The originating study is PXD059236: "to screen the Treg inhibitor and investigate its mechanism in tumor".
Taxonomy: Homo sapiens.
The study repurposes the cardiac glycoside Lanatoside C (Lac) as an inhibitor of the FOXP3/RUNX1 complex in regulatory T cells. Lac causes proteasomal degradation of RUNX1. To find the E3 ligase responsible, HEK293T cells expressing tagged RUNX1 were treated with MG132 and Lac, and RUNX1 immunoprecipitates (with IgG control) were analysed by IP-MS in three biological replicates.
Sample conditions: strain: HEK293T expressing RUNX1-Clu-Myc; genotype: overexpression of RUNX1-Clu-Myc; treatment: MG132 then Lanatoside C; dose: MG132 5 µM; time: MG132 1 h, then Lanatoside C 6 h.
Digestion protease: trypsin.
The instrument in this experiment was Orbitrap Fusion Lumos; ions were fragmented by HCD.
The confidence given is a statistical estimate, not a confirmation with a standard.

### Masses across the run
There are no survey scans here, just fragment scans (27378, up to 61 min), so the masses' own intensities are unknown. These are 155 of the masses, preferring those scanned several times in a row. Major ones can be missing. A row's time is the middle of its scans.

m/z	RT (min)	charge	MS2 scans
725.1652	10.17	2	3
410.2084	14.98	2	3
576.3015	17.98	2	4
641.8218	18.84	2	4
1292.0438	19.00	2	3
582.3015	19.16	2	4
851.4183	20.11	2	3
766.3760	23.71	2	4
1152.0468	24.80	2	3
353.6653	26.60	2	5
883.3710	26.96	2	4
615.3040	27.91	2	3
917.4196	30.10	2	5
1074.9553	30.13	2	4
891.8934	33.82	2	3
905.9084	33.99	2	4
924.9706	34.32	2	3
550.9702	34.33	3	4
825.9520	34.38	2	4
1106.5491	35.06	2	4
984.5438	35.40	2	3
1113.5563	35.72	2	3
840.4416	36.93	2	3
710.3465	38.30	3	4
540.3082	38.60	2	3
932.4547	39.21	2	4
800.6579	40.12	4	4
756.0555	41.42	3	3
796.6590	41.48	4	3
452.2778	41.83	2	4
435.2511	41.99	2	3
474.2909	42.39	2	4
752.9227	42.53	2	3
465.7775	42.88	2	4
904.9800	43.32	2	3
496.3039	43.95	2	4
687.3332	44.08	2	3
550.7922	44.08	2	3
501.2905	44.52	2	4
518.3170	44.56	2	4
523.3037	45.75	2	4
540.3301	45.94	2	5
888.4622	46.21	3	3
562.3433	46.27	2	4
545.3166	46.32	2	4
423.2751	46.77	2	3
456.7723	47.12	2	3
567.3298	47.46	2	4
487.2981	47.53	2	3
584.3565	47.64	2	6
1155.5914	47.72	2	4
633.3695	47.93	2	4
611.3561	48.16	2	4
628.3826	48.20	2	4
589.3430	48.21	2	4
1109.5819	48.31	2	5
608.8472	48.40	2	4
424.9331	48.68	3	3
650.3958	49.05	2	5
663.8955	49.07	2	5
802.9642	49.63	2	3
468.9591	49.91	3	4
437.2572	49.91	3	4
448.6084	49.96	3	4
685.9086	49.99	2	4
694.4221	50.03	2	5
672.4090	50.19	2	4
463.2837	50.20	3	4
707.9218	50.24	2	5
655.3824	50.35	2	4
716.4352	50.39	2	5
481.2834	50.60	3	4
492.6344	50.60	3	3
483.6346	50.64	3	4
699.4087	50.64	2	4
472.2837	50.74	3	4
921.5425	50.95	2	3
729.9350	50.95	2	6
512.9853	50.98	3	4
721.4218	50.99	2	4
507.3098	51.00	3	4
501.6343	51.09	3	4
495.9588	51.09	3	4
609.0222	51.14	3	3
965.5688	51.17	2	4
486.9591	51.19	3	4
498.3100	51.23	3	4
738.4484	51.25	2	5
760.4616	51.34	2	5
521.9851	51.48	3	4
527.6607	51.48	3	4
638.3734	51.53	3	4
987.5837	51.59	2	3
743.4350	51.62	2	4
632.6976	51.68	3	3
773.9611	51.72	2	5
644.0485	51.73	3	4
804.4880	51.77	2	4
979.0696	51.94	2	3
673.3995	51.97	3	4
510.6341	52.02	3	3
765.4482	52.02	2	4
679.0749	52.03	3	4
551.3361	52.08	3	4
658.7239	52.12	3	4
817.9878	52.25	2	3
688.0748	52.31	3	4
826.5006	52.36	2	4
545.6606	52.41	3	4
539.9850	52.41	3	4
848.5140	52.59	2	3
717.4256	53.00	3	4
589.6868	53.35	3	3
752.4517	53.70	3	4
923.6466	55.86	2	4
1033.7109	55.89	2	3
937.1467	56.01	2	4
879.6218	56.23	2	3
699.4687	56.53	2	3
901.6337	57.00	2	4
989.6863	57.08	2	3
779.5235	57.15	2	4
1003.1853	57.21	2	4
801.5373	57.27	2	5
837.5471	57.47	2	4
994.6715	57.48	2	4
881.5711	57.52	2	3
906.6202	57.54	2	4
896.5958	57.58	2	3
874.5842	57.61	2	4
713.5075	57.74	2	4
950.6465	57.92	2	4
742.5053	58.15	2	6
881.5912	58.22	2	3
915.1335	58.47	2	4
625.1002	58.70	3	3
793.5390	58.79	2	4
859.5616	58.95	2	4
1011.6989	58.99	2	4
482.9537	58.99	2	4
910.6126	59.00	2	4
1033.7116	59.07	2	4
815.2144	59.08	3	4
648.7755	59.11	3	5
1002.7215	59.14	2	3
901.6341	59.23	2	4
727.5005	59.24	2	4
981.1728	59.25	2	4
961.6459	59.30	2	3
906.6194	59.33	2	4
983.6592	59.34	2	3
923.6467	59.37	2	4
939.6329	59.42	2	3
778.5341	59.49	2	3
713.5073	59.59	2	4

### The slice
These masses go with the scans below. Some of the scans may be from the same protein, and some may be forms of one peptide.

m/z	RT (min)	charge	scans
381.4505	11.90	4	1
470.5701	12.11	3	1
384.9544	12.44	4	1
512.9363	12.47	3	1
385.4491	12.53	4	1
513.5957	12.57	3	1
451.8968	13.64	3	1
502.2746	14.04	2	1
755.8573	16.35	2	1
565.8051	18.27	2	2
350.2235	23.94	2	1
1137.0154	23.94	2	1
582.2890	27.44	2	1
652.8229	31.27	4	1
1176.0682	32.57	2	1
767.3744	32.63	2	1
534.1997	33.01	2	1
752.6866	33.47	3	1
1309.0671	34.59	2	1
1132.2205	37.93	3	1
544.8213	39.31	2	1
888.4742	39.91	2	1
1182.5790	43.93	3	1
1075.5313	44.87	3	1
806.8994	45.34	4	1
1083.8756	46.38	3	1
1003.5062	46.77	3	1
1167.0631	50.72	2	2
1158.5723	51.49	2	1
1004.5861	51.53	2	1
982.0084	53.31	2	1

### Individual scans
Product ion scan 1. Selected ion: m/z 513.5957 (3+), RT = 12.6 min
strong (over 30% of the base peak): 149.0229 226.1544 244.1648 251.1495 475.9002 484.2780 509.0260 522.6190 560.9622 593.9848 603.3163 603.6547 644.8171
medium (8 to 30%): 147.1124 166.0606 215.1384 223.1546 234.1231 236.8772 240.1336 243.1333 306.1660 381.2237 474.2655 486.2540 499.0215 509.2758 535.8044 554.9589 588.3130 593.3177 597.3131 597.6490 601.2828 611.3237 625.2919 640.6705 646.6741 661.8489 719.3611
Plausible peptides:
- LHSM[Dioxidation]KEGIHAQQK 0.35
Matched peaks:
m/z 147.1124: y1
m/z 223.1546: a2
m/z 251.1495: b2
m/z 306.1660: y5++
m/z 474.2655: y4
m/z 475.9002: y12+++
m/z 611.3237: y5
m/z 644.8171: y11++

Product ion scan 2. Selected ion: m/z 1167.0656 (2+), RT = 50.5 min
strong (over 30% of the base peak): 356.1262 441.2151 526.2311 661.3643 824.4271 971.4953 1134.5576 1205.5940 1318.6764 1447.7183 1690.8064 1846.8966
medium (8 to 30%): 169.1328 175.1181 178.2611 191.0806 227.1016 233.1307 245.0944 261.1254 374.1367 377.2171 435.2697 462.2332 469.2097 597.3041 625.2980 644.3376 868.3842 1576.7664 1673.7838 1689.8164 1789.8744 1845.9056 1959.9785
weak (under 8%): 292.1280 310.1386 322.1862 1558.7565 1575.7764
Plausible peptides:
- EPM[Oxidation]IGVNQ[Deamidated]ELAYFYPELFR 0.55
- EPM[Oxidation]IGVN[Deamidated]QELAYFYPELFR 0.45
Matched peaks for the leading candidate:
m/z 175.1181: y1
m/z 227.1016: b2
m/z 233.1307: int(M[Oxidation]I-CO)
m/z 245.0944: int(PM[Oxidation])
m/z 261.1254: int(M[Oxidation]I)
m/z 310.1386: b3-CH4SO
m/z 322.1862: y2
m/z 356.1262: b3-H2O
m/z 374.1367: b3
m/z 435.2697: y3
m/z 469.2097: b4-H2O
m/z 526.2311: b5-H2O
m/z 625.2980: b6-H2O
m/z 644.3376: y5-NH3
m/z 661.3643: y5
m/z 824.4271: y6
m/z 868.3842: b8-H2O
m/z 971.4953: y7
m/z 1134.5576: y8
m/z 1205.5940: y9
m/z 1318.6764: y10
m/z 1447.7183: y11
m/z 1558.7565: y12-H2O
m/z 1576.7664: y12
m/z 1673.7838: y13-NH3
m/z 1690.8064: y13
m/z 1789.8744: y14
m/z 1846.8966: y15
m/z 1959.9785: y16

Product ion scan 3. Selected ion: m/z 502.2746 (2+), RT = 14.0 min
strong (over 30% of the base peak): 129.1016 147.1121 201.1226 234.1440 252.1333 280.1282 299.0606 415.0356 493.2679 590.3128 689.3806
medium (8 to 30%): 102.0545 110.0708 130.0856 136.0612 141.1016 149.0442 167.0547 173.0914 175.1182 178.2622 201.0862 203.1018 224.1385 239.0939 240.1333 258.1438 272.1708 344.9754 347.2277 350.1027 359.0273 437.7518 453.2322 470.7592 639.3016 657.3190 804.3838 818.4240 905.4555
Plausible peptides:
- EK[Carbamidomethyl]VNELSK 0.70
Matched peaks:
m/z 102.0545: a1
m/z 129.1016: y1-H2O
m/z 130.0856: y1-NH3
m/z 147.1121: y1
m/z 234.1440: y2
m/z 347.2277: y3
m/z 437.7518: y7++
m/z 493.2679: prec-H2O++
m/z 590.3128: y5
m/z 639.3016: b5-H2O
m/z 657.3190: b5
m/z 689.3806: y6

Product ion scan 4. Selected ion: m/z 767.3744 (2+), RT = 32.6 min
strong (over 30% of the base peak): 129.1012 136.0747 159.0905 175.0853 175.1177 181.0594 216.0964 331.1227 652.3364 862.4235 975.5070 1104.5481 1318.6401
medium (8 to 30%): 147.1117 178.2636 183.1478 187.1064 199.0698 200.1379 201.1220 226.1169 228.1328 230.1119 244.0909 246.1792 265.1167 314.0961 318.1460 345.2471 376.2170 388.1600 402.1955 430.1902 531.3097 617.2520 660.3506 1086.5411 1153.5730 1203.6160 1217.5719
Plausible peptides:
- SQDVELW[Oxidation]EGEVVK 0.90
Matched peaks:
m/z 129.1012: y1-H2O
m/z 147.1117: y1
m/z 159.0905: immonium W
m/z 199.0698: b2-NH3
m/z 216.0964: b2
m/z 244.0909: int(QD)
m/z 246.1792: y2
m/z 314.0961: b3-NH3
m/z 331.1227: b3
m/z 345.2471: y3
m/z 402.1955: a4
m/z 430.1902: b4
m/z 531.3097: y5
m/z 660.3506: y6
m/z 862.4235: y7
m/z 975.5070: y8
m/z 1086.5411: y9-H2O
m/z 1104.5481: y9
m/z 1203.6160: y10
m/z 1318.6401: y11

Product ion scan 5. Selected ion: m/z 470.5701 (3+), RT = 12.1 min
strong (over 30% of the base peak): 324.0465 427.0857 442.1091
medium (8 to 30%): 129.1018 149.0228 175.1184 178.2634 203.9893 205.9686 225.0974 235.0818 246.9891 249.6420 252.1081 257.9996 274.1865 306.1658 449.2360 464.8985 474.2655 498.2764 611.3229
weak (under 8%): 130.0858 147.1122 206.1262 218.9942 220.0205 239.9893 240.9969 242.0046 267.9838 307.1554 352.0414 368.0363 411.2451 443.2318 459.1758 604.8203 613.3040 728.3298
Plausible peptides:
- HSM[Oxidation]KEGIHAQQK 0.60
Matched peaks:
m/z 129.1018: y1-H2O
m/z 130.0858: y1-NH3
m/z 147.1122: y1
m/z 225.0974: b2
m/z 306.1658: y5++
m/z 449.2360: prec-CH4SO+++
m/z 474.2655: y4
m/z 611.3229: y5

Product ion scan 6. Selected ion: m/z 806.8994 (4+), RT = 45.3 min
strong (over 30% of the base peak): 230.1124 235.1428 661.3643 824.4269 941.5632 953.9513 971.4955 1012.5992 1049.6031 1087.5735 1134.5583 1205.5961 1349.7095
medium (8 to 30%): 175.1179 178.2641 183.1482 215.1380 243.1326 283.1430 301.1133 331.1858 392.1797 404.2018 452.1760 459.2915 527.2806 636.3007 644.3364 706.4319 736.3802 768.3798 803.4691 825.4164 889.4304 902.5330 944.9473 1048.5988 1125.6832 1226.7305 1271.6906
Plausible peptides:
- EGIHAQQ[Deamidated]KEPM[Oxidation]IGVNQELAYFYPELFR 0.40
- EGIHAQQKEPM[Oxidation]IGVN[Deamidated]QELAYFYPELFR 0.20
- EGIHAQ[Deamidated]QKEPM[Oxidation]IGVNQELAYFYPELFR 0.15
- EGIHAQQKEPM[Oxidation]IGVNQ[Deamidated]ELAYFYPELFR 0.05
Matched peaks for the leading candidate:
m/z 175.1179: y1
m/z 215.1380: int(EL-CO)
m/z 243.1326: int(EL)
m/z 331.1858: y5++
m/z 404.2018: y6-NH3++
m/z 636.3007: b6
m/z 644.3364: y5-NH3
m/z 661.3643: y5
m/z 768.3798: b14++
m/z 824.4269: y6
m/z 889.4304: b16++
m/z 944.9473: b17-H2O++
m/z 953.9513: b17++
m/z 971.4955: y7
m/z 1134.5583: y8
m/z 1205.5961: y9

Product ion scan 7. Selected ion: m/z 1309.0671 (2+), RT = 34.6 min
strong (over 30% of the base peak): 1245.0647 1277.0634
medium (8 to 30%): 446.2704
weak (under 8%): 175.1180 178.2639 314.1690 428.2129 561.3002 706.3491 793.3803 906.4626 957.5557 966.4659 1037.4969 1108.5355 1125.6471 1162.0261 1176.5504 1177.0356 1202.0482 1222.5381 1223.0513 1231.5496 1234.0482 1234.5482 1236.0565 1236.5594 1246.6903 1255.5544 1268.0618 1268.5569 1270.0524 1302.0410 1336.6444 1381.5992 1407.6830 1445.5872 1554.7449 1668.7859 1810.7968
Plausible peptides:
- [Gln->pyro-Glu]-QM[Oxidation]REM[Oxidation]EENFAVEAANYQDTIGR 0.90
Matched peaks:
m/z 175.1180: y1
m/z 446.2704: y4
m/z 561.3002: y5
m/z 966.4659: y8
m/z 1037.4969: y9
m/z 1108.5355: y10
m/z 1277.0634: prec-CH4SO++
m/z 1336.6444: y12
m/z 1407.6830: y13
m/z 1445.5872: b12-CH4SO
m/z 1554.7449: y14
m/z 1668.7859: y15

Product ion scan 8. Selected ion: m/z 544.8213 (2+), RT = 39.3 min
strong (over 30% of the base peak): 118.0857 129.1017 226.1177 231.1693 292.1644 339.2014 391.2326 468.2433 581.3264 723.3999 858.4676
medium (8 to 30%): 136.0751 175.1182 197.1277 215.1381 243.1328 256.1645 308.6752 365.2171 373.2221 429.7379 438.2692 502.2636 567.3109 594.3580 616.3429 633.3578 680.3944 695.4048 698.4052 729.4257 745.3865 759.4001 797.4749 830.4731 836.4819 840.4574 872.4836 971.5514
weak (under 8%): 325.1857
Plausible peptides:
- YKVPQLEIV 0.99
Matched peaks:
m/z 118.0857: y1
m/z 136.0751: immonium Y
m/z 197.1277: int(VP)
m/z 215.1381: int(LE-CO)
m/z 226.1177: int(PQ)
m/z 231.1693: y2
m/z 243.1328: int(LE)
m/z 292.1644: b2
m/z 308.6752: b5++
m/z 325.1857: int(VPQ)
m/z 339.2014: int(PQL)
m/z 365.2171: b6++
m/z 373.2221: b3-H2O
m/z 391.2326: b3
m/z 429.7379: b7++
m/z 438.2692: int(VPQL)
m/z 468.2433: int(PQLE)
m/z 581.3264: int(PQLEI)
m/z 616.3429: b5
m/z 680.3944: y6-H2O
m/z 698.4052: y6
m/z 729.4257: b6
m/z 797.4749: y7
m/z 830.4731: a7
m/z 840.4574: b7-H2O
m/z 858.4676: b7
m/z 971.5514: b8

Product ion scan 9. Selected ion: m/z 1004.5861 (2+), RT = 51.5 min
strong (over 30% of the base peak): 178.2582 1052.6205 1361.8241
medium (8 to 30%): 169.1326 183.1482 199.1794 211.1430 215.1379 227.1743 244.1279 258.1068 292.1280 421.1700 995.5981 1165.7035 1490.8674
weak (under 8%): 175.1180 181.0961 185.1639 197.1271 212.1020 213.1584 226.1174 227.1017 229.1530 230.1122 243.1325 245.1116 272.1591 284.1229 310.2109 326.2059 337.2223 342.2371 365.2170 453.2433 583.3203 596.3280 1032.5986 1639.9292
Plausible peptides: no reliable match

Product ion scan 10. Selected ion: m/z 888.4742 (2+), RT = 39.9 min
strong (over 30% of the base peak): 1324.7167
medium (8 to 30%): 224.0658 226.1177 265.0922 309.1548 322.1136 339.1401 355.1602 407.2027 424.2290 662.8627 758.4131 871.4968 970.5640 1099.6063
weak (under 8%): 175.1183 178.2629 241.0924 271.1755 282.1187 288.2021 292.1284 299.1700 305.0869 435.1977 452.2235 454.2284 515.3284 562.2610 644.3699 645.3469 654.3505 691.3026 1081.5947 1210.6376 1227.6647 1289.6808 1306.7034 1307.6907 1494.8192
Plausible peptides:
- H[Oxidation]QGLPQEVLNENLLR 0.70
Matched peaks:
m/z 175.1183: y1
m/z 226.1177: int(PQ)
m/z 265.0922: b2-NH3
m/z 271.1755: y2-NH3
m/z 282.1187: b2
m/z 288.2021: y2
m/z 299.1700: int(QGL)
m/z 322.1136: b3-NH3
m/z 339.1401: b3
m/z 355.1602: int(PQE)
m/z 424.2290: a4
m/z 435.1977: b4-NH3
m/z 452.2235: b4
m/z 454.2284: int(PQEV)
m/z 515.3284: y4
m/z 644.3699: y5
m/z 654.3505: y11-NH3++
m/z 662.8627: y11++
m/z 758.4131: y6
m/z 871.4968: y7
m/z 970.5640: y8
m/z 1081.5947: y9-H2O
m/z 1099.6063: y9
m/z 1210.6376: y10-NH3
m/z 1227.6647: y10
m/z 1306.7034: y11-H2O
m/z 1307.6907: y11-NH3
m/z 1324.7167: y11
m/z 1494.8192: y13

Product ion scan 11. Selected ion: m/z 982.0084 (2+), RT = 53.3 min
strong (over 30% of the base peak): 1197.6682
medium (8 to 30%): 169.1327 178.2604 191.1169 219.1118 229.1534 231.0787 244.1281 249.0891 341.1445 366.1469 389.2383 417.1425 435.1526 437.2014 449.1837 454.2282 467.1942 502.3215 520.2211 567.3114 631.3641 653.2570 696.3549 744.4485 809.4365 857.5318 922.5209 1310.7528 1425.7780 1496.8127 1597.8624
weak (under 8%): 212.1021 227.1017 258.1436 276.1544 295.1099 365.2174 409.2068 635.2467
Plausible peptides:
- AFM[Oxidation]TADLPNELIELLEK 0.99
Matched peaks:
m/z 191.1169: a2
m/z 212.1021: int(PN)
m/z 219.1118: b2
m/z 231.0787: int(M[Oxidation]T-H2O)
m/z 249.0891: int(M[Oxidation]T)
m/z 258.1436: y2-H2O
m/z 276.1544: y2
m/z 295.1099: int(FM[Oxidation])
m/z 341.1445: int(PNE)
m/z 366.1469: b3
m/z 389.2383: y3
m/z 435.1526: int(M[Oxidation]TAD)
m/z 449.1837: b4-H2O
m/z 454.2282: int(LPNE)
m/z 467.1942: b4
m/z 502.3215: y4
m/z 520.2211: b5-H2O
m/z 567.3114: int(PNELI)
m/z 631.3641: y5
m/z 635.2467: b6-H2O
m/z 653.2570: b6
m/z 696.3549: int(PNELIE)
m/z 744.4485: y6
m/z 857.5318: y7
m/z 1197.6682: y10
m/z 1310.7528: y11
m/z 1425.7780: y12
m/z 1496.8127: y13
m/z 1597.8624: y14

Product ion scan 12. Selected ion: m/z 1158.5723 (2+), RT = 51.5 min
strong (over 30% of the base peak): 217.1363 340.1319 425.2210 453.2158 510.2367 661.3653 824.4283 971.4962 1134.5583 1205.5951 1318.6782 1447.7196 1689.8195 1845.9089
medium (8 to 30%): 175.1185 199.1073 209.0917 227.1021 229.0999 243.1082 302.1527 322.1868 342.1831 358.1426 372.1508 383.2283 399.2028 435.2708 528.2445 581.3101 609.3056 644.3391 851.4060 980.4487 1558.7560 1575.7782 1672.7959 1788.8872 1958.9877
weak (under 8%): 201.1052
Plausible peptides:
- EPMIGVNQELAYFYPELFR 0.99
Matched peaks:
m/z 175.1185: y1
m/z 199.1073: a2
m/z 201.1052: int(PM-CO)
m/z 209.0917: b2-H2O
m/z 227.1021: b2
m/z 229.0999: int(PM)
m/z 243.1082: int(NQ)
m/z 302.1527: int(MIG)
m/z 322.1868: y2
m/z 340.1319: b3-H2O
m/z 342.1831: int(PMI)
m/z 358.1426: b3
m/z 372.1508: int(NQE)
m/z 399.2028: int(PMIG)
m/z 435.2708: y3
m/z 453.2158: b4-H2O
m/z 510.2367: b5-H2O
m/z 528.2445: b5
m/z 609.3056: b6-H2O
m/z 644.3391: y5-NH3
m/z 661.3653: y5
m/z 824.4283: y6
m/z 851.4060: b8-H2O
m/z 971.4962: y7
m/z 980.4487: b9-H2O
m/z 1134.5583: y8
m/z 1205.5951: y9
m/z 1318.6782: y10
m/z 1447.7196: y11
m/z 1558.7560: y12-NH3
m/z 1575.7782: y12
m/z 1672.7959: y13-NH3
m/z 1689.8195: y13
m/z 1788.8872: y14
m/z 1845.9089: y15
m/z 1958.9877: y16

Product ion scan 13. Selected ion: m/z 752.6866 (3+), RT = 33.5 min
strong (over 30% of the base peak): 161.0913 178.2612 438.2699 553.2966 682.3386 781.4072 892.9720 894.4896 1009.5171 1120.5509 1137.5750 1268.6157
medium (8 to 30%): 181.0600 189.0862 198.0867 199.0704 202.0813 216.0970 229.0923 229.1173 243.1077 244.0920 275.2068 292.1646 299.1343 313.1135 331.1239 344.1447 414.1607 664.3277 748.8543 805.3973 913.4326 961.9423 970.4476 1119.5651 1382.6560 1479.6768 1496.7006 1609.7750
Plausible peptides:
- TSQNSELNNMQDLVEDYKK 0.99
Matched peaks:
m/z 161.0913: a2
m/z 189.0862: b2
m/z 198.0867: int(SQ-H2O)
m/z 202.0813: int(NS)
m/z 216.0970: int(SQ)
m/z 229.0923: int(NN)
m/z 229.1173: int(DL)
m/z 243.1077: int(QN)
m/z 244.0920: int(QD)
m/z 275.2068: y2
m/z 292.1646: int(YK)
m/z 299.1343: b3-H2O
m/z 313.1135: int(NSE-H2O)
m/z 331.1239: int(NSE)
m/z 344.1447: int(VED)
m/z 414.1607: b4-NH3
m/z 438.2699: y3
m/z 553.2966: y4
m/z 664.3277: y5-H2O
m/z 682.3386: y5
m/z 748.8543: y12++
m/z 781.4072: y6
m/z 805.3973: y13++
m/z 894.4896: y7
m/z 913.4326: y15++
m/z 961.9423: y16-NH3++
m/z 970.4476: y16++
m/z 1009.5171: y8
m/z 1119.5651: y9-H2O
m/z 1120.5509: y9-NH3
m/z 1137.5750: y9
m/z 1268.6157: y10
m/z 1382.6560: y11
m/z 1479.6768: y12-NH3
m/z 1496.7006: y12
m/z 1609.7750: y13

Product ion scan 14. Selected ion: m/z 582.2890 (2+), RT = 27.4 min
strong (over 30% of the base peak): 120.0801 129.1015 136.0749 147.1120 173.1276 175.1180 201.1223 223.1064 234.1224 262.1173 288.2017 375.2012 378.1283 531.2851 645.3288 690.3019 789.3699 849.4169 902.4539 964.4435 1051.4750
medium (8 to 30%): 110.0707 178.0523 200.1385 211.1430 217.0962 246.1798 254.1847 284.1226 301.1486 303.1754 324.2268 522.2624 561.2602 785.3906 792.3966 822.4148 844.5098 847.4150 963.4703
Plausible peptides:
- NFLVEEEQR 0.99
Matched peaks:
m/z 120.0801: immonium F
m/z 175.1180: y1
m/z 234.1224: a2
m/z 262.1173: b2
m/z 303.1754: y2
m/z 375.2012: b3
m/z 561.2602: y4
m/z 690.3019: y5
m/z 789.3699: y6
m/z 902.4539: y7

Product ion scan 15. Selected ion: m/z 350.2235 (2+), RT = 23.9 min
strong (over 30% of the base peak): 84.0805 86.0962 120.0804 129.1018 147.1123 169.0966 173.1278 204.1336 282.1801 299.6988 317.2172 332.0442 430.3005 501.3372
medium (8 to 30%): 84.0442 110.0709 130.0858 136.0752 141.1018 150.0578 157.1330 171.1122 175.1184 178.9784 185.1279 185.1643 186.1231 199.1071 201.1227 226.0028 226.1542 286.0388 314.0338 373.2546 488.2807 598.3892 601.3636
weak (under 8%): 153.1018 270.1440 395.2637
Plausible peptides:
- TPALAVK 0.99
Matched peaks:
m/z 84.0805: immonium K-NH3
m/z 86.0962: immonium L/I
m/z 129.1018: y1-H2O
m/z 130.0858: y1-NH3
m/z 147.1123: y1
m/z 171.1122: a2
m/z 199.1071: b2
m/z 270.1440: b3
m/z 282.1801: int(PAL)
m/z 299.6988: y6++
m/z 317.2172: y3
m/z 430.3005: y4
m/z 501.3372: y5
m/z 598.3892: y6

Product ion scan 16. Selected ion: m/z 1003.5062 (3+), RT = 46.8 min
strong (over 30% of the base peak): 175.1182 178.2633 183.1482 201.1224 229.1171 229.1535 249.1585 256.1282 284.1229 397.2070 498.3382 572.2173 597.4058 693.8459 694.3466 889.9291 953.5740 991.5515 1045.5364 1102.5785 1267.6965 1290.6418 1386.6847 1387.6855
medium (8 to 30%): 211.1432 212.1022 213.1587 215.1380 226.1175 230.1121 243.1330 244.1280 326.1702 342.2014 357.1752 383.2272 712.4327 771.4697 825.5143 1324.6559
Plausible peptides: no peptide assigned

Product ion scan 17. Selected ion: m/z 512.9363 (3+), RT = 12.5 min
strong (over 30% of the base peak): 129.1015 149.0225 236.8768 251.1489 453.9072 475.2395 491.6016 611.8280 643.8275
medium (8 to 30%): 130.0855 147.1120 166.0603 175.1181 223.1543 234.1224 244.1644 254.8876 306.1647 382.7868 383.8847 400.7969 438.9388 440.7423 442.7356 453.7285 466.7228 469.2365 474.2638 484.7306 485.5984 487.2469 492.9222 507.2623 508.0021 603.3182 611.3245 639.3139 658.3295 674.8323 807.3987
Plausible peptides:
- LHSM[Oxidation]KE[Methyl]GIHAQQK 0.20
- LHSM[Oxidation]K[Methyl]EGIHAQQK 0.15
Matched peaks for the leading candidate:
m/z 129.1015: y1-H2O
m/z 130.0855: y1-NH3
m/z 147.1120: y1
m/z 223.1543: a2
m/z 251.1489: b2
m/z 306.1647: y5++
m/z 474.2638: y4
m/z 475.2395: y12+++
m/z 491.6016: prec-CH4SO+++
m/z 507.2623: prec-NH3+++
m/z 611.3245: y5
m/z 611.8280: y11-CH4SO++
m/z 643.8275: y11++

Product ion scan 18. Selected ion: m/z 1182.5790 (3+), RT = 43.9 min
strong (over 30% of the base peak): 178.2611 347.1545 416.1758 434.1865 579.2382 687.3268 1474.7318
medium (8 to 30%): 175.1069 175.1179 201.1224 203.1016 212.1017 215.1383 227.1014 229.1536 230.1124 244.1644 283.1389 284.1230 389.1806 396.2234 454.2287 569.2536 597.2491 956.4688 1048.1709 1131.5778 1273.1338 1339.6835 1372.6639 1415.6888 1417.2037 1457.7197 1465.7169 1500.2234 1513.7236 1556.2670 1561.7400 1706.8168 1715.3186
Plausible peptides: no confident match

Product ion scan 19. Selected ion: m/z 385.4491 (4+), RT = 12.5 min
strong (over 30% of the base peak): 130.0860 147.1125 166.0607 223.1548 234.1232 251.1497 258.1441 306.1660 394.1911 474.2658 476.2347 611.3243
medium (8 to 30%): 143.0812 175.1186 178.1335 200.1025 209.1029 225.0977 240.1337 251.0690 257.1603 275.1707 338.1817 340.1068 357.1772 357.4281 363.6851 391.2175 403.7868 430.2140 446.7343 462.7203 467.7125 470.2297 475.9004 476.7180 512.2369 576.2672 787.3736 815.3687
Plausible peptides:
- LHSM[Dioxidation]KEGIHAQQK 0.85
Matched peaks:
m/z 130.0860: y1-NH3
m/z 147.1125: y1
m/z 200.1025: int(AQ)
m/z 209.1029: int(HA)
m/z 223.1548: a2
m/z 225.0977: int(HS)
m/z 251.0690: int(SM[Dioxidation])
m/z 251.1497: b2
m/z 257.1603: y2-H2O
m/z 258.1441: y2-NH3
m/z 275.1707: y2
m/z 306.1660: y5++
m/z 338.1817: b3
m/z 357.1772: y12++++
m/z 357.4281: y12++++ M+1
m/z 391.2175: y7++
m/z 430.2140: y11+++
m/z 446.7343: y8-H2O++
m/z 474.2658: y4
m/z 475.9004: y12+++
m/z 476.2347: y12+++ M+1
m/z 611.3243: y5
m/z 787.3736: a7
m/z 815.3687: b7

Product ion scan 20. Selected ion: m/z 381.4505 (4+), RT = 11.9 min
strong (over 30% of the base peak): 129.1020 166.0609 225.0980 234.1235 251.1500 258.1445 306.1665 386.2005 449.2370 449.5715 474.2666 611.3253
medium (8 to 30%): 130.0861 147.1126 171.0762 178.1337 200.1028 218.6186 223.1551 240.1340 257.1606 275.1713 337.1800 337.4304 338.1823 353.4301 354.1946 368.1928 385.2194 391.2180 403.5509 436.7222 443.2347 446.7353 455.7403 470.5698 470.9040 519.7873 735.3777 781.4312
Relative to scan 19, the neutral mass is about 15.99 Da lighter. Shared peaks include scan 19's b2, b3, y1, y2, y4, y5, y5++ and y7++. Shifted by that mass, divided by the ion's charge: scan 19's y12+++ to 470.5698.
Plausible peptides:
- LHSM[Oxidation]KEGIHAQQK 0.99
Matched peaks:
m/z 129.1020: y1-H2O
m/z 130.0861: y1-NH3
m/z 147.1126: y1
m/z 200.1028: int(AQ)
m/z 223.1551: a2
m/z 225.0980: int(HS)
m/z 251.1500: b2
m/z 257.1606: y2-H2O
m/z 258.1445: y2-NH3
m/z 275.1713: y2
m/z 306.1665: y5++
m/z 338.1823: b3
m/z 354.1946: y6-NH3++
m/z 385.2194: y3-H2O
m/z 386.2005: y3-NH3
m/z 391.2180: y7++
m/z 446.7353: y8-H2O++
m/z 455.7403: y8++
m/z 470.5698: y12+++
m/z 470.9040: y12+++ M+1
m/z 474.2666: y4
m/z 519.7873: y9++
m/z 611.3253: y5
m/z 735.3777: b7-CH4SO
m/z 781.4312: y7

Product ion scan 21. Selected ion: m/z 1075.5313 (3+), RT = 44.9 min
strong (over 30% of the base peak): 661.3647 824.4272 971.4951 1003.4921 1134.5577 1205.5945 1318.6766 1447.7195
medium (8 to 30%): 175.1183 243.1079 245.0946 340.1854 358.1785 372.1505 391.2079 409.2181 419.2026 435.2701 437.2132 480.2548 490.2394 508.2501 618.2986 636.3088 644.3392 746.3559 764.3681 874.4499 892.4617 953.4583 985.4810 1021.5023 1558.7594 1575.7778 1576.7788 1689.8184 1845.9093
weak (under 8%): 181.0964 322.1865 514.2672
Plausible peptides:
- EGIHAQQKEPM[Oxidation]IGVNQELAYFYPELFR at M+1 0.90
Matched peaks:
m/z 175.1183: y1
m/z 243.1079: int(NQ)
m/z 245.0946: int(PM[Oxidation])
m/z 322.1865: y2
m/z 340.1854: int(PEL)
m/z 358.1785: int(PM[Oxidation]I)
m/z 372.1505: int(NQE)
m/z 409.2181: a4
m/z 419.2026: b4-H2O
m/z 435.2701: y3
m/z 437.2132: b4
m/z 480.2548: a5
m/z 490.2394: b5-H2O
m/z 508.2501: b5
m/z 514.2672: int(PM[Oxidation]IGV)
m/z 618.2986: b6-H2O
m/z 636.3088: b6
m/z 644.3392: y5-NH3
m/z 661.3647: y5
m/z 746.3559: b7-H2O
m/z 764.3681: b7
m/z 824.4272: y6
m/z 874.4499: b8-H2O
m/z 892.4617: b8
m/z 953.4583: b17++
m/z 971.4951: y7
m/z 1003.4921: b9-H2O
m/z 1021.5023: b9
m/z 1134.5577: y8
m/z 1205.5945: y9
m/z 1318.6766: y10
m/z 1447.7195: y11
m/z 1558.7594: y12-NH3
m/z 1575.7778: y12
m/z 1576.7788: y12 M+1
m/z 1689.8184: y13
m/z 1845.9093: y15

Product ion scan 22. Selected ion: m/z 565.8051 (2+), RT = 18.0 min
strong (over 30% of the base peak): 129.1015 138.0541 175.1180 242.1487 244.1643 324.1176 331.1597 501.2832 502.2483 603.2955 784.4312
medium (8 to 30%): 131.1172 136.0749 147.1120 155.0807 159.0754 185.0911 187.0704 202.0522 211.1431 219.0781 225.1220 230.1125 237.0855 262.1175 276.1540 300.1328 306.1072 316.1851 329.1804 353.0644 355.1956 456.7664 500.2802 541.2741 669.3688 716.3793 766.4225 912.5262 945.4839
Plausible peptides: unassigned

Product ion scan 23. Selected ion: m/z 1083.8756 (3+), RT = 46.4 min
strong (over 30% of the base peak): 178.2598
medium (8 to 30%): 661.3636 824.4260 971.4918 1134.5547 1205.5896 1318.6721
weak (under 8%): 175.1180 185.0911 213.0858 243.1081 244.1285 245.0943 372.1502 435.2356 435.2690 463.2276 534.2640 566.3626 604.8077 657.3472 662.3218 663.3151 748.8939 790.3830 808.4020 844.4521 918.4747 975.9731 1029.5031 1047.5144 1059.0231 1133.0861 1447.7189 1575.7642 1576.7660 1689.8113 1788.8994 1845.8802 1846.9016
Against scan 12, this peptide measures about 933.47 Da heavier. Shared peaks include scan 12's y7, y8, y9, y10, y11, y12, y13 and y14.
Plausible peptides:
- [Delta:H(2)C(2)]-EGIHAQQKEPM[Oxidation]IGVNQELAYFYPELFR 0.85
Matched peaks:
m/z 175.1180: y1
m/z 185.0911: a2
m/z 213.0858: b2
m/z 243.1081: int(NQ)
m/z 245.0943: int(PM[Oxidation])
m/z 372.1502: int(NQE)
m/z 435.2356: a4
m/z 435.2690: y3
m/z 463.2276: b4
m/z 534.2640: b5
m/z 661.3636: y5
m/z 662.3218: b6
m/z 790.3830: b7
m/z 824.4260: y6
m/z 918.4747: b8
m/z 971.4918: y7
m/z 1029.5031: b9-H2O
m/z 1047.5144: b9
m/z 1134.5547: y8
m/z 1205.5896: y9
m/z 1318.6721: y10
m/z 1447.7189: y11
m/z 1575.7642: y12
m/z 1576.7660: y12 M+1
m/z 1689.8113: y13
m/z 1788.8994: y14

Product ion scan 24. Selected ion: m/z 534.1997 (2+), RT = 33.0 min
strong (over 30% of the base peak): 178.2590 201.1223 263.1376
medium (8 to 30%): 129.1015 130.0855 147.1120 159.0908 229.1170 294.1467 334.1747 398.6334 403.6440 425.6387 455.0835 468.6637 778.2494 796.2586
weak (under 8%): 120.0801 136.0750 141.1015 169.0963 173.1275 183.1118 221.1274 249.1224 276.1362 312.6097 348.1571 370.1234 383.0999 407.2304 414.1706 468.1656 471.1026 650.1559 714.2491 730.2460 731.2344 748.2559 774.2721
Plausible peptides: unassigned

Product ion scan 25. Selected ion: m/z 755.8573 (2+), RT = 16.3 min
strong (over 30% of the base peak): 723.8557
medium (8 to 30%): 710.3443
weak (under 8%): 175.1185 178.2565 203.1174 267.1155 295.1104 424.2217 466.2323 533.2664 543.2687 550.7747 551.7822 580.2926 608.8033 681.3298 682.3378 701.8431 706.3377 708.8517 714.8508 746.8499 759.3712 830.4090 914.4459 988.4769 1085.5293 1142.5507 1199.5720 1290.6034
Plausible peptides:
- M[Oxidation]FGGPGTASRPSSSR 0.99
Matched peaks:
m/z 175.1185: y1
m/z 267.1155: a2
m/z 295.1104: b2
m/z 424.2217: y8++
m/z 466.2323: y9-NH3++
m/z 533.2664: y5
m/z 543.2687: y11-NH3++
m/z 551.7822: y11++
m/z 580.2926: y12++
m/z 608.8033: y13++
m/z 682.3378: y14++
m/z 723.8557: prec-CH4SO++
m/z 746.8499: prec-H2O++
m/z 759.3712: y7-NH3
m/z 830.4090: y8-NH3
m/z 914.4459: b10-CH4SO
m/z 988.4769: y10-NH3
m/z 1085.5293: y11-NH3
m/z 1142.5507: y12-NH3
m/z 1199.5720: y13-NH3

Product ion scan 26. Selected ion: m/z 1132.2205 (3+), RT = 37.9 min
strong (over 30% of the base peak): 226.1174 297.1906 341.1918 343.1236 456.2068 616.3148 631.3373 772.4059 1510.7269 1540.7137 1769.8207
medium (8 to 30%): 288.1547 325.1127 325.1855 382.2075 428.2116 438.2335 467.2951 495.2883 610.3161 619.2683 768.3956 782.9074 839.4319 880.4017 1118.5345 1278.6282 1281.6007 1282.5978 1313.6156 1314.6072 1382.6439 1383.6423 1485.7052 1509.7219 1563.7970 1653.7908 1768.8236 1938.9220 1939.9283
Plausible peptides:
- QSSGLYSLSSVVSVTSSSQPVTC[Carbamidomethyl]N[Deamidated]VAHPATNTK 0.45
- Q[Deamidated]SSGLYSLSSVVSVTSSSQPVTC[Carbamidomethyl]NVAHPATNTK 0.05
Matched peaks for the leading candidate:
m/z 288.1547: int(SLS)
m/z 325.1855: int(QPV)
m/z 343.1236: b4-NH3
m/z 456.2068: b5-NH3
m/z 619.2683: b6-NH3
m/z 631.3373: y6
m/z 768.3956: y7
m/z 839.4319: y8
m/z 1314.6072: y12
m/z 1382.6439: b27++
m/z 1509.7219: y29-NH3++
m/z 1510.7269: y14

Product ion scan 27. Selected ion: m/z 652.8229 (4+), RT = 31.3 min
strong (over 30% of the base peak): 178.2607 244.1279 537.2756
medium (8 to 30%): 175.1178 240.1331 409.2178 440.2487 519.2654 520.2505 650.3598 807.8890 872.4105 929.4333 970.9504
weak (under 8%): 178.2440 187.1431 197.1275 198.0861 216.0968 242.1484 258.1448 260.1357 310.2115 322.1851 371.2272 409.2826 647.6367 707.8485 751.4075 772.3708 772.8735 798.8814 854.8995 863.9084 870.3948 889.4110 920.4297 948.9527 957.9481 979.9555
Plausible peptides:
- EKLQEEMLQREEAENTLQSFR 0.99
Matched peaks:
m/z 175.1178: y1
m/z 198.0861: int(NT-H2O)
m/z 216.0968: int(NT)
m/z 240.1331: b2-H2O
m/z 242.1484: int(LQ)
m/z 258.1448: b2
m/z 260.1357: y4-H2O++
m/z 322.1851: y2
m/z 371.2272: b3
m/z 409.2178: y3
m/z 519.2654: y4-H2O
m/z 520.2505: y4-NH3
m/z 537.2756: y4
m/z 650.3598: y5
m/z 707.8485: b11++
m/z 751.4075: y6
m/z 772.3708: b12++
m/z 772.8735: b12++ M+1
m/z 798.8814: b13-H2O++
m/z 807.8890: b13++
m/z 870.3948: b7-H2O
m/z 872.4105: b14++
m/z 920.4297: b15-H2O++
m/z 929.4333: b15++
m/z 970.9504: b16-H2O++
m/z 979.9555: b16++

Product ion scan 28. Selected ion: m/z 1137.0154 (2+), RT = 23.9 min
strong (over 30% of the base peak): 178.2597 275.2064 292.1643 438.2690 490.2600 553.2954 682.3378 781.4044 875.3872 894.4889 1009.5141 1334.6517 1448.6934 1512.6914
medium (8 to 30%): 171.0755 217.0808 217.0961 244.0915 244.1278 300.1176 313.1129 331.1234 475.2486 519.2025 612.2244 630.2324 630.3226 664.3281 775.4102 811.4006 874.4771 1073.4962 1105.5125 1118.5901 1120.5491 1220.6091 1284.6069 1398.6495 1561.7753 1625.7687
Compared with scan 13, this peptide measures about 16.98 Da heavier. Recurring here: that scan's y2, y3, y4, y5, y6, y7 and y8.
Plausible peptides:
- TSQ[Deamidated]NSELNNM[Oxidation]QDLVEDYKK 0.80
- TSQN[Deamidated]SELNNM[Oxidation]QDLVEDYKK 0.15
Matched peaks for the leading candidate:
m/z 171.0755: b2-H2O
m/z 217.0808: int(SQ[Deamidated])
m/z 244.0915: int(Q[Deamidated]N)
m/z 275.2064: y2
m/z 292.1643: int(YK)
m/z 300.1176: b3-H2O
m/z 313.1129: int(SQ[Deamidated]N-H2O)
m/z 331.1234: int(SQ[Deamidated]N)
m/z 438.2690: y3
m/z 519.2025: b5
m/z 553.2954: y4
m/z 630.2324: b6-H2O
m/z 664.3281: y5-H2O
m/z 682.3378: y5
m/z 781.4044: y6
m/z 894.4889: y7
m/z 1009.5141: y8
m/z 1120.5491: y9-NH3
m/z 1220.6091: y10-CH4SO
m/z 1284.6069: y10
m/z 1334.6517: y11-CH4SO
m/z 1398.6495: y11
m/z 1448.6934: y12-CH4SO
m/z 1512.6914: y12
m/z 1561.7753: y13-CH4SO
m/z 1625.7687: y13

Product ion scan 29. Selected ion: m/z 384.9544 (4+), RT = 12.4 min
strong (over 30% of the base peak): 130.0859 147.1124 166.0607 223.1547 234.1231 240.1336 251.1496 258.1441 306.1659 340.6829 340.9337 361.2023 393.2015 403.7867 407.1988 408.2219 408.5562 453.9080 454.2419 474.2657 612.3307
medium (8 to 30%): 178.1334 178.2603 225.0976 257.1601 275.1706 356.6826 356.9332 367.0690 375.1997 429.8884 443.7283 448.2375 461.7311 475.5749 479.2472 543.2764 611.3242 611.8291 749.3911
Plausible peptides:
- LHSM[Oxidation]KE[Methyl]GIHAQQK 0.45
- LHSM[Oxidation]K[Methyl]EGIHAQQK 0.40
Matched peaks for the leading candidate:
m/z 130.0859: y1-NH3
m/z 147.1124: y1
m/z 223.1547: a2
m/z 251.1496: b2
m/z 257.1601: y2-H2O
m/z 258.1441: y2-NH3
m/z 275.1706: y2
m/z 306.1659: y5++
m/z 356.6826: y12++++
m/z 356.9332: y12++++ M+1
m/z 407.1988: b7++
m/z 474.2657: y4
m/z 611.3242: y5
m/z 749.3911: b7-CH4SO

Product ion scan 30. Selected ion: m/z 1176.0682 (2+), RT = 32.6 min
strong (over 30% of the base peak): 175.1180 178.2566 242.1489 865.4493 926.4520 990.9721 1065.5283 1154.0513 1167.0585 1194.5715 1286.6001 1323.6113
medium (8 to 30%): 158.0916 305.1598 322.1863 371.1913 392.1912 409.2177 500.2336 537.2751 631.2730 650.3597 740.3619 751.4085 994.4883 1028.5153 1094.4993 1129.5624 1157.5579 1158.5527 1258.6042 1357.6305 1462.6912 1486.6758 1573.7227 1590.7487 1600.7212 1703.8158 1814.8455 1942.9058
Compared with scan 27, the neutral mass is about 257.14 Da lighter. Shared peaks include scan 27's y1, y2, y3, y4, y5 and y6.
Plausible peptides:
- LQEEMLQREEAENTLQSFR 0.99
Matched peaks:
m/z 158.0916: y1-NH3
m/z 175.1180: y1
m/z 242.1489: b2
m/z 305.1598: y2-NH3
m/z 322.1863: y2
m/z 371.1913: b3
m/z 392.1912: y3-NH3
m/z 409.2177: y3
m/z 500.2336: b4
m/z 537.2751: y4
m/z 631.2730: b5
m/z 650.3597: y5
m/z 740.3619: y12++
m/z 751.4085: y6
m/z 865.4493: y7
m/z 926.4520: y15++
m/z 990.9721: y16++
m/z 994.4883: y8
m/z 1028.5153: b8
m/z 1065.5283: y9
m/z 1129.5624: a9
m/z 1157.5579: b9
m/z 1167.0585: prec-H2O++
m/z 1194.5715: y10
m/z 1258.6042: a10
m/z 1286.6001: b10
m/z 1323.6113: y11
m/z 1357.6305: b11
m/z 1462.6912: y12-NH3
m/z 1486.6758: b12
m/z 1590.7487: y13-NH3
m/z 1600.7212: b13
m/z 1703.8158: y14-NH3
m/z 1814.8455: b15
m/z 1942.9058: b16

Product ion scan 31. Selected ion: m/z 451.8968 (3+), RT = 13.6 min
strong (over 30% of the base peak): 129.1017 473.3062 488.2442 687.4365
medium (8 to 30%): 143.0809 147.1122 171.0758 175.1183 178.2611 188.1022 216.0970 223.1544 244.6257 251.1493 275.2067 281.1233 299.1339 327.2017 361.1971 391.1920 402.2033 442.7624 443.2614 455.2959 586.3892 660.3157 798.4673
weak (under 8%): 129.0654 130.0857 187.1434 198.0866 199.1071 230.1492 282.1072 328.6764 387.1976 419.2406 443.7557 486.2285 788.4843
Plausible peptides: unidentified

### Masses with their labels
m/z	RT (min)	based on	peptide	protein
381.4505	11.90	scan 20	LHSM[Oxidation]KEGIHAQQK	CSN1S1 of Bos taurus, a contaminant
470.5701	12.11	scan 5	HSM[Oxidation]KEGIHAQQK (uncertain)	CSN1S1 of Bos taurus, a contaminant, if the peptide is right
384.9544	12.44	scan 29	LHSM[Oxidation]KE[Methyl]GIHAQQK (site uncertain)	CSN1S1 of Bos taurus, a contaminant
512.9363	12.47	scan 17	LHSM[Oxidation]KE[Methyl]GIHAQQK (only a guess)	CSN1S1 of Bos taurus, a contaminant, if the peptide is right
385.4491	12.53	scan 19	LHSM[Dioxidation]KEGIHAQQK	CSN1S1 of Bos taurus, a contaminant
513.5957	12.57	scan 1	LHSM[Dioxidation]KEGIHAQQK (only a guess)	CSN1S1 of Bos taurus, a contaminant, if the peptide is right
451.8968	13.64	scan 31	unassigned	-
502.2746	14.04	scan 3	EK[Carbamidomethyl]VNELSK (uncertain)	CSN1S1 of Bos taurus, a contaminant, if the peptide is right
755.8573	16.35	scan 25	M[Oxidation]FGGPGTASRPSSSR	VIM
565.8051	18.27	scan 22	unassigned	-
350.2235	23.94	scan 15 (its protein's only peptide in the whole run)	TPALAVK	SLC40A1 (rests on one peptide)
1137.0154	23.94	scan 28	TSQ[Deamidated]NSELNNM[Oxidation]QDLVEDYKK (site uncertain)	KRT2 (or a close relative), a contaminant
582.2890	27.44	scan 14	NFLVEEEQR	TRIM21
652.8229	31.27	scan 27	EKLQEEMLQREEAENTLQSFR	VIM
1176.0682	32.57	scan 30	LQEEMLQREEAENTLQSFR	VIM
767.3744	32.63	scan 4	SQDVELW[Oxidation]EGEVVK	LIMA1
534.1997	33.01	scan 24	unassigned	-
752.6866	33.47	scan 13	TSQNSELNNMQDLVEDYKK	KRT2 (or a close relative), a contaminant
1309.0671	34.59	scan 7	[Gln->pyro-Glu]-QM[Oxidation]REM[Oxidation]EENFAVEAANYQDTIGR	VIM
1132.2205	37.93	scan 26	QSSGLYSLSSVVSVTSSSQPVTC[Carbamidomethyl]N[Deamidated]VAHPATNTK (only a guess)	-
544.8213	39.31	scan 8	YKVPQLEIV	CSN1S1 of Bos taurus, a contaminant
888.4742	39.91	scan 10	H[Oxidation]QGLPQEVLNENLLR (uncertain)	CSN1S1 of Bos taurus, a contaminant, if the peptide is right
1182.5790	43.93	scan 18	unassigned	-
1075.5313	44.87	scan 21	EGIHAQQKEPM[Oxidation]IGVNQELAYFYPELFR at M+1	CSN1S1 of Bos taurus, a contaminant
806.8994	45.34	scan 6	EGIHAQQ[Deamidated]KEPM[Oxidation]IGVNQELAYFYPELFR (only a guess)	CSN1S1 of Bos taurus, a contaminant, if the peptide is right
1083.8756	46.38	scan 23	[Delta:H(2)C(2)]-EGIHAQQKEPM[Oxidation]IGVNQELAYFYPELFR	CSN1S1 of Bos taurus, a contaminant
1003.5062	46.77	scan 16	unassigned	-
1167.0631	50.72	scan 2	EPM[Oxidation]IGVNQ[Deamidated]ELAYFYPELFR (site uncertain)	CSN1S1 of Bos taurus, a contaminant
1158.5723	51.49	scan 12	EPMIGVNQELAYFYPELFR	CSN1S1 of Bos taurus, a contaminant
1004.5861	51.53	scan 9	unassigned	-
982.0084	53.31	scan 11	AFM[Oxidation]TADLPNELIELLEK	CLTC (or a close relative)

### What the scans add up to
- Scans 2, 8, 12, 19, 20, 21, 23 and 29: 4 peptides of Alpha-S1-casein (CSN1S1, P02662, Bos taurus), a common contaminant. These scans cover residues 119-127 and 135-166 of its 214 residues. Scans 1, 3, 5, 6, 10 and 17 may belong here too.
- Scans 7, 25, 27 and 30: 4 peptides of Vimentin (VIM, P08670). These scans cover residues 14-28, 187-207 and 343-364 of its 466 residues.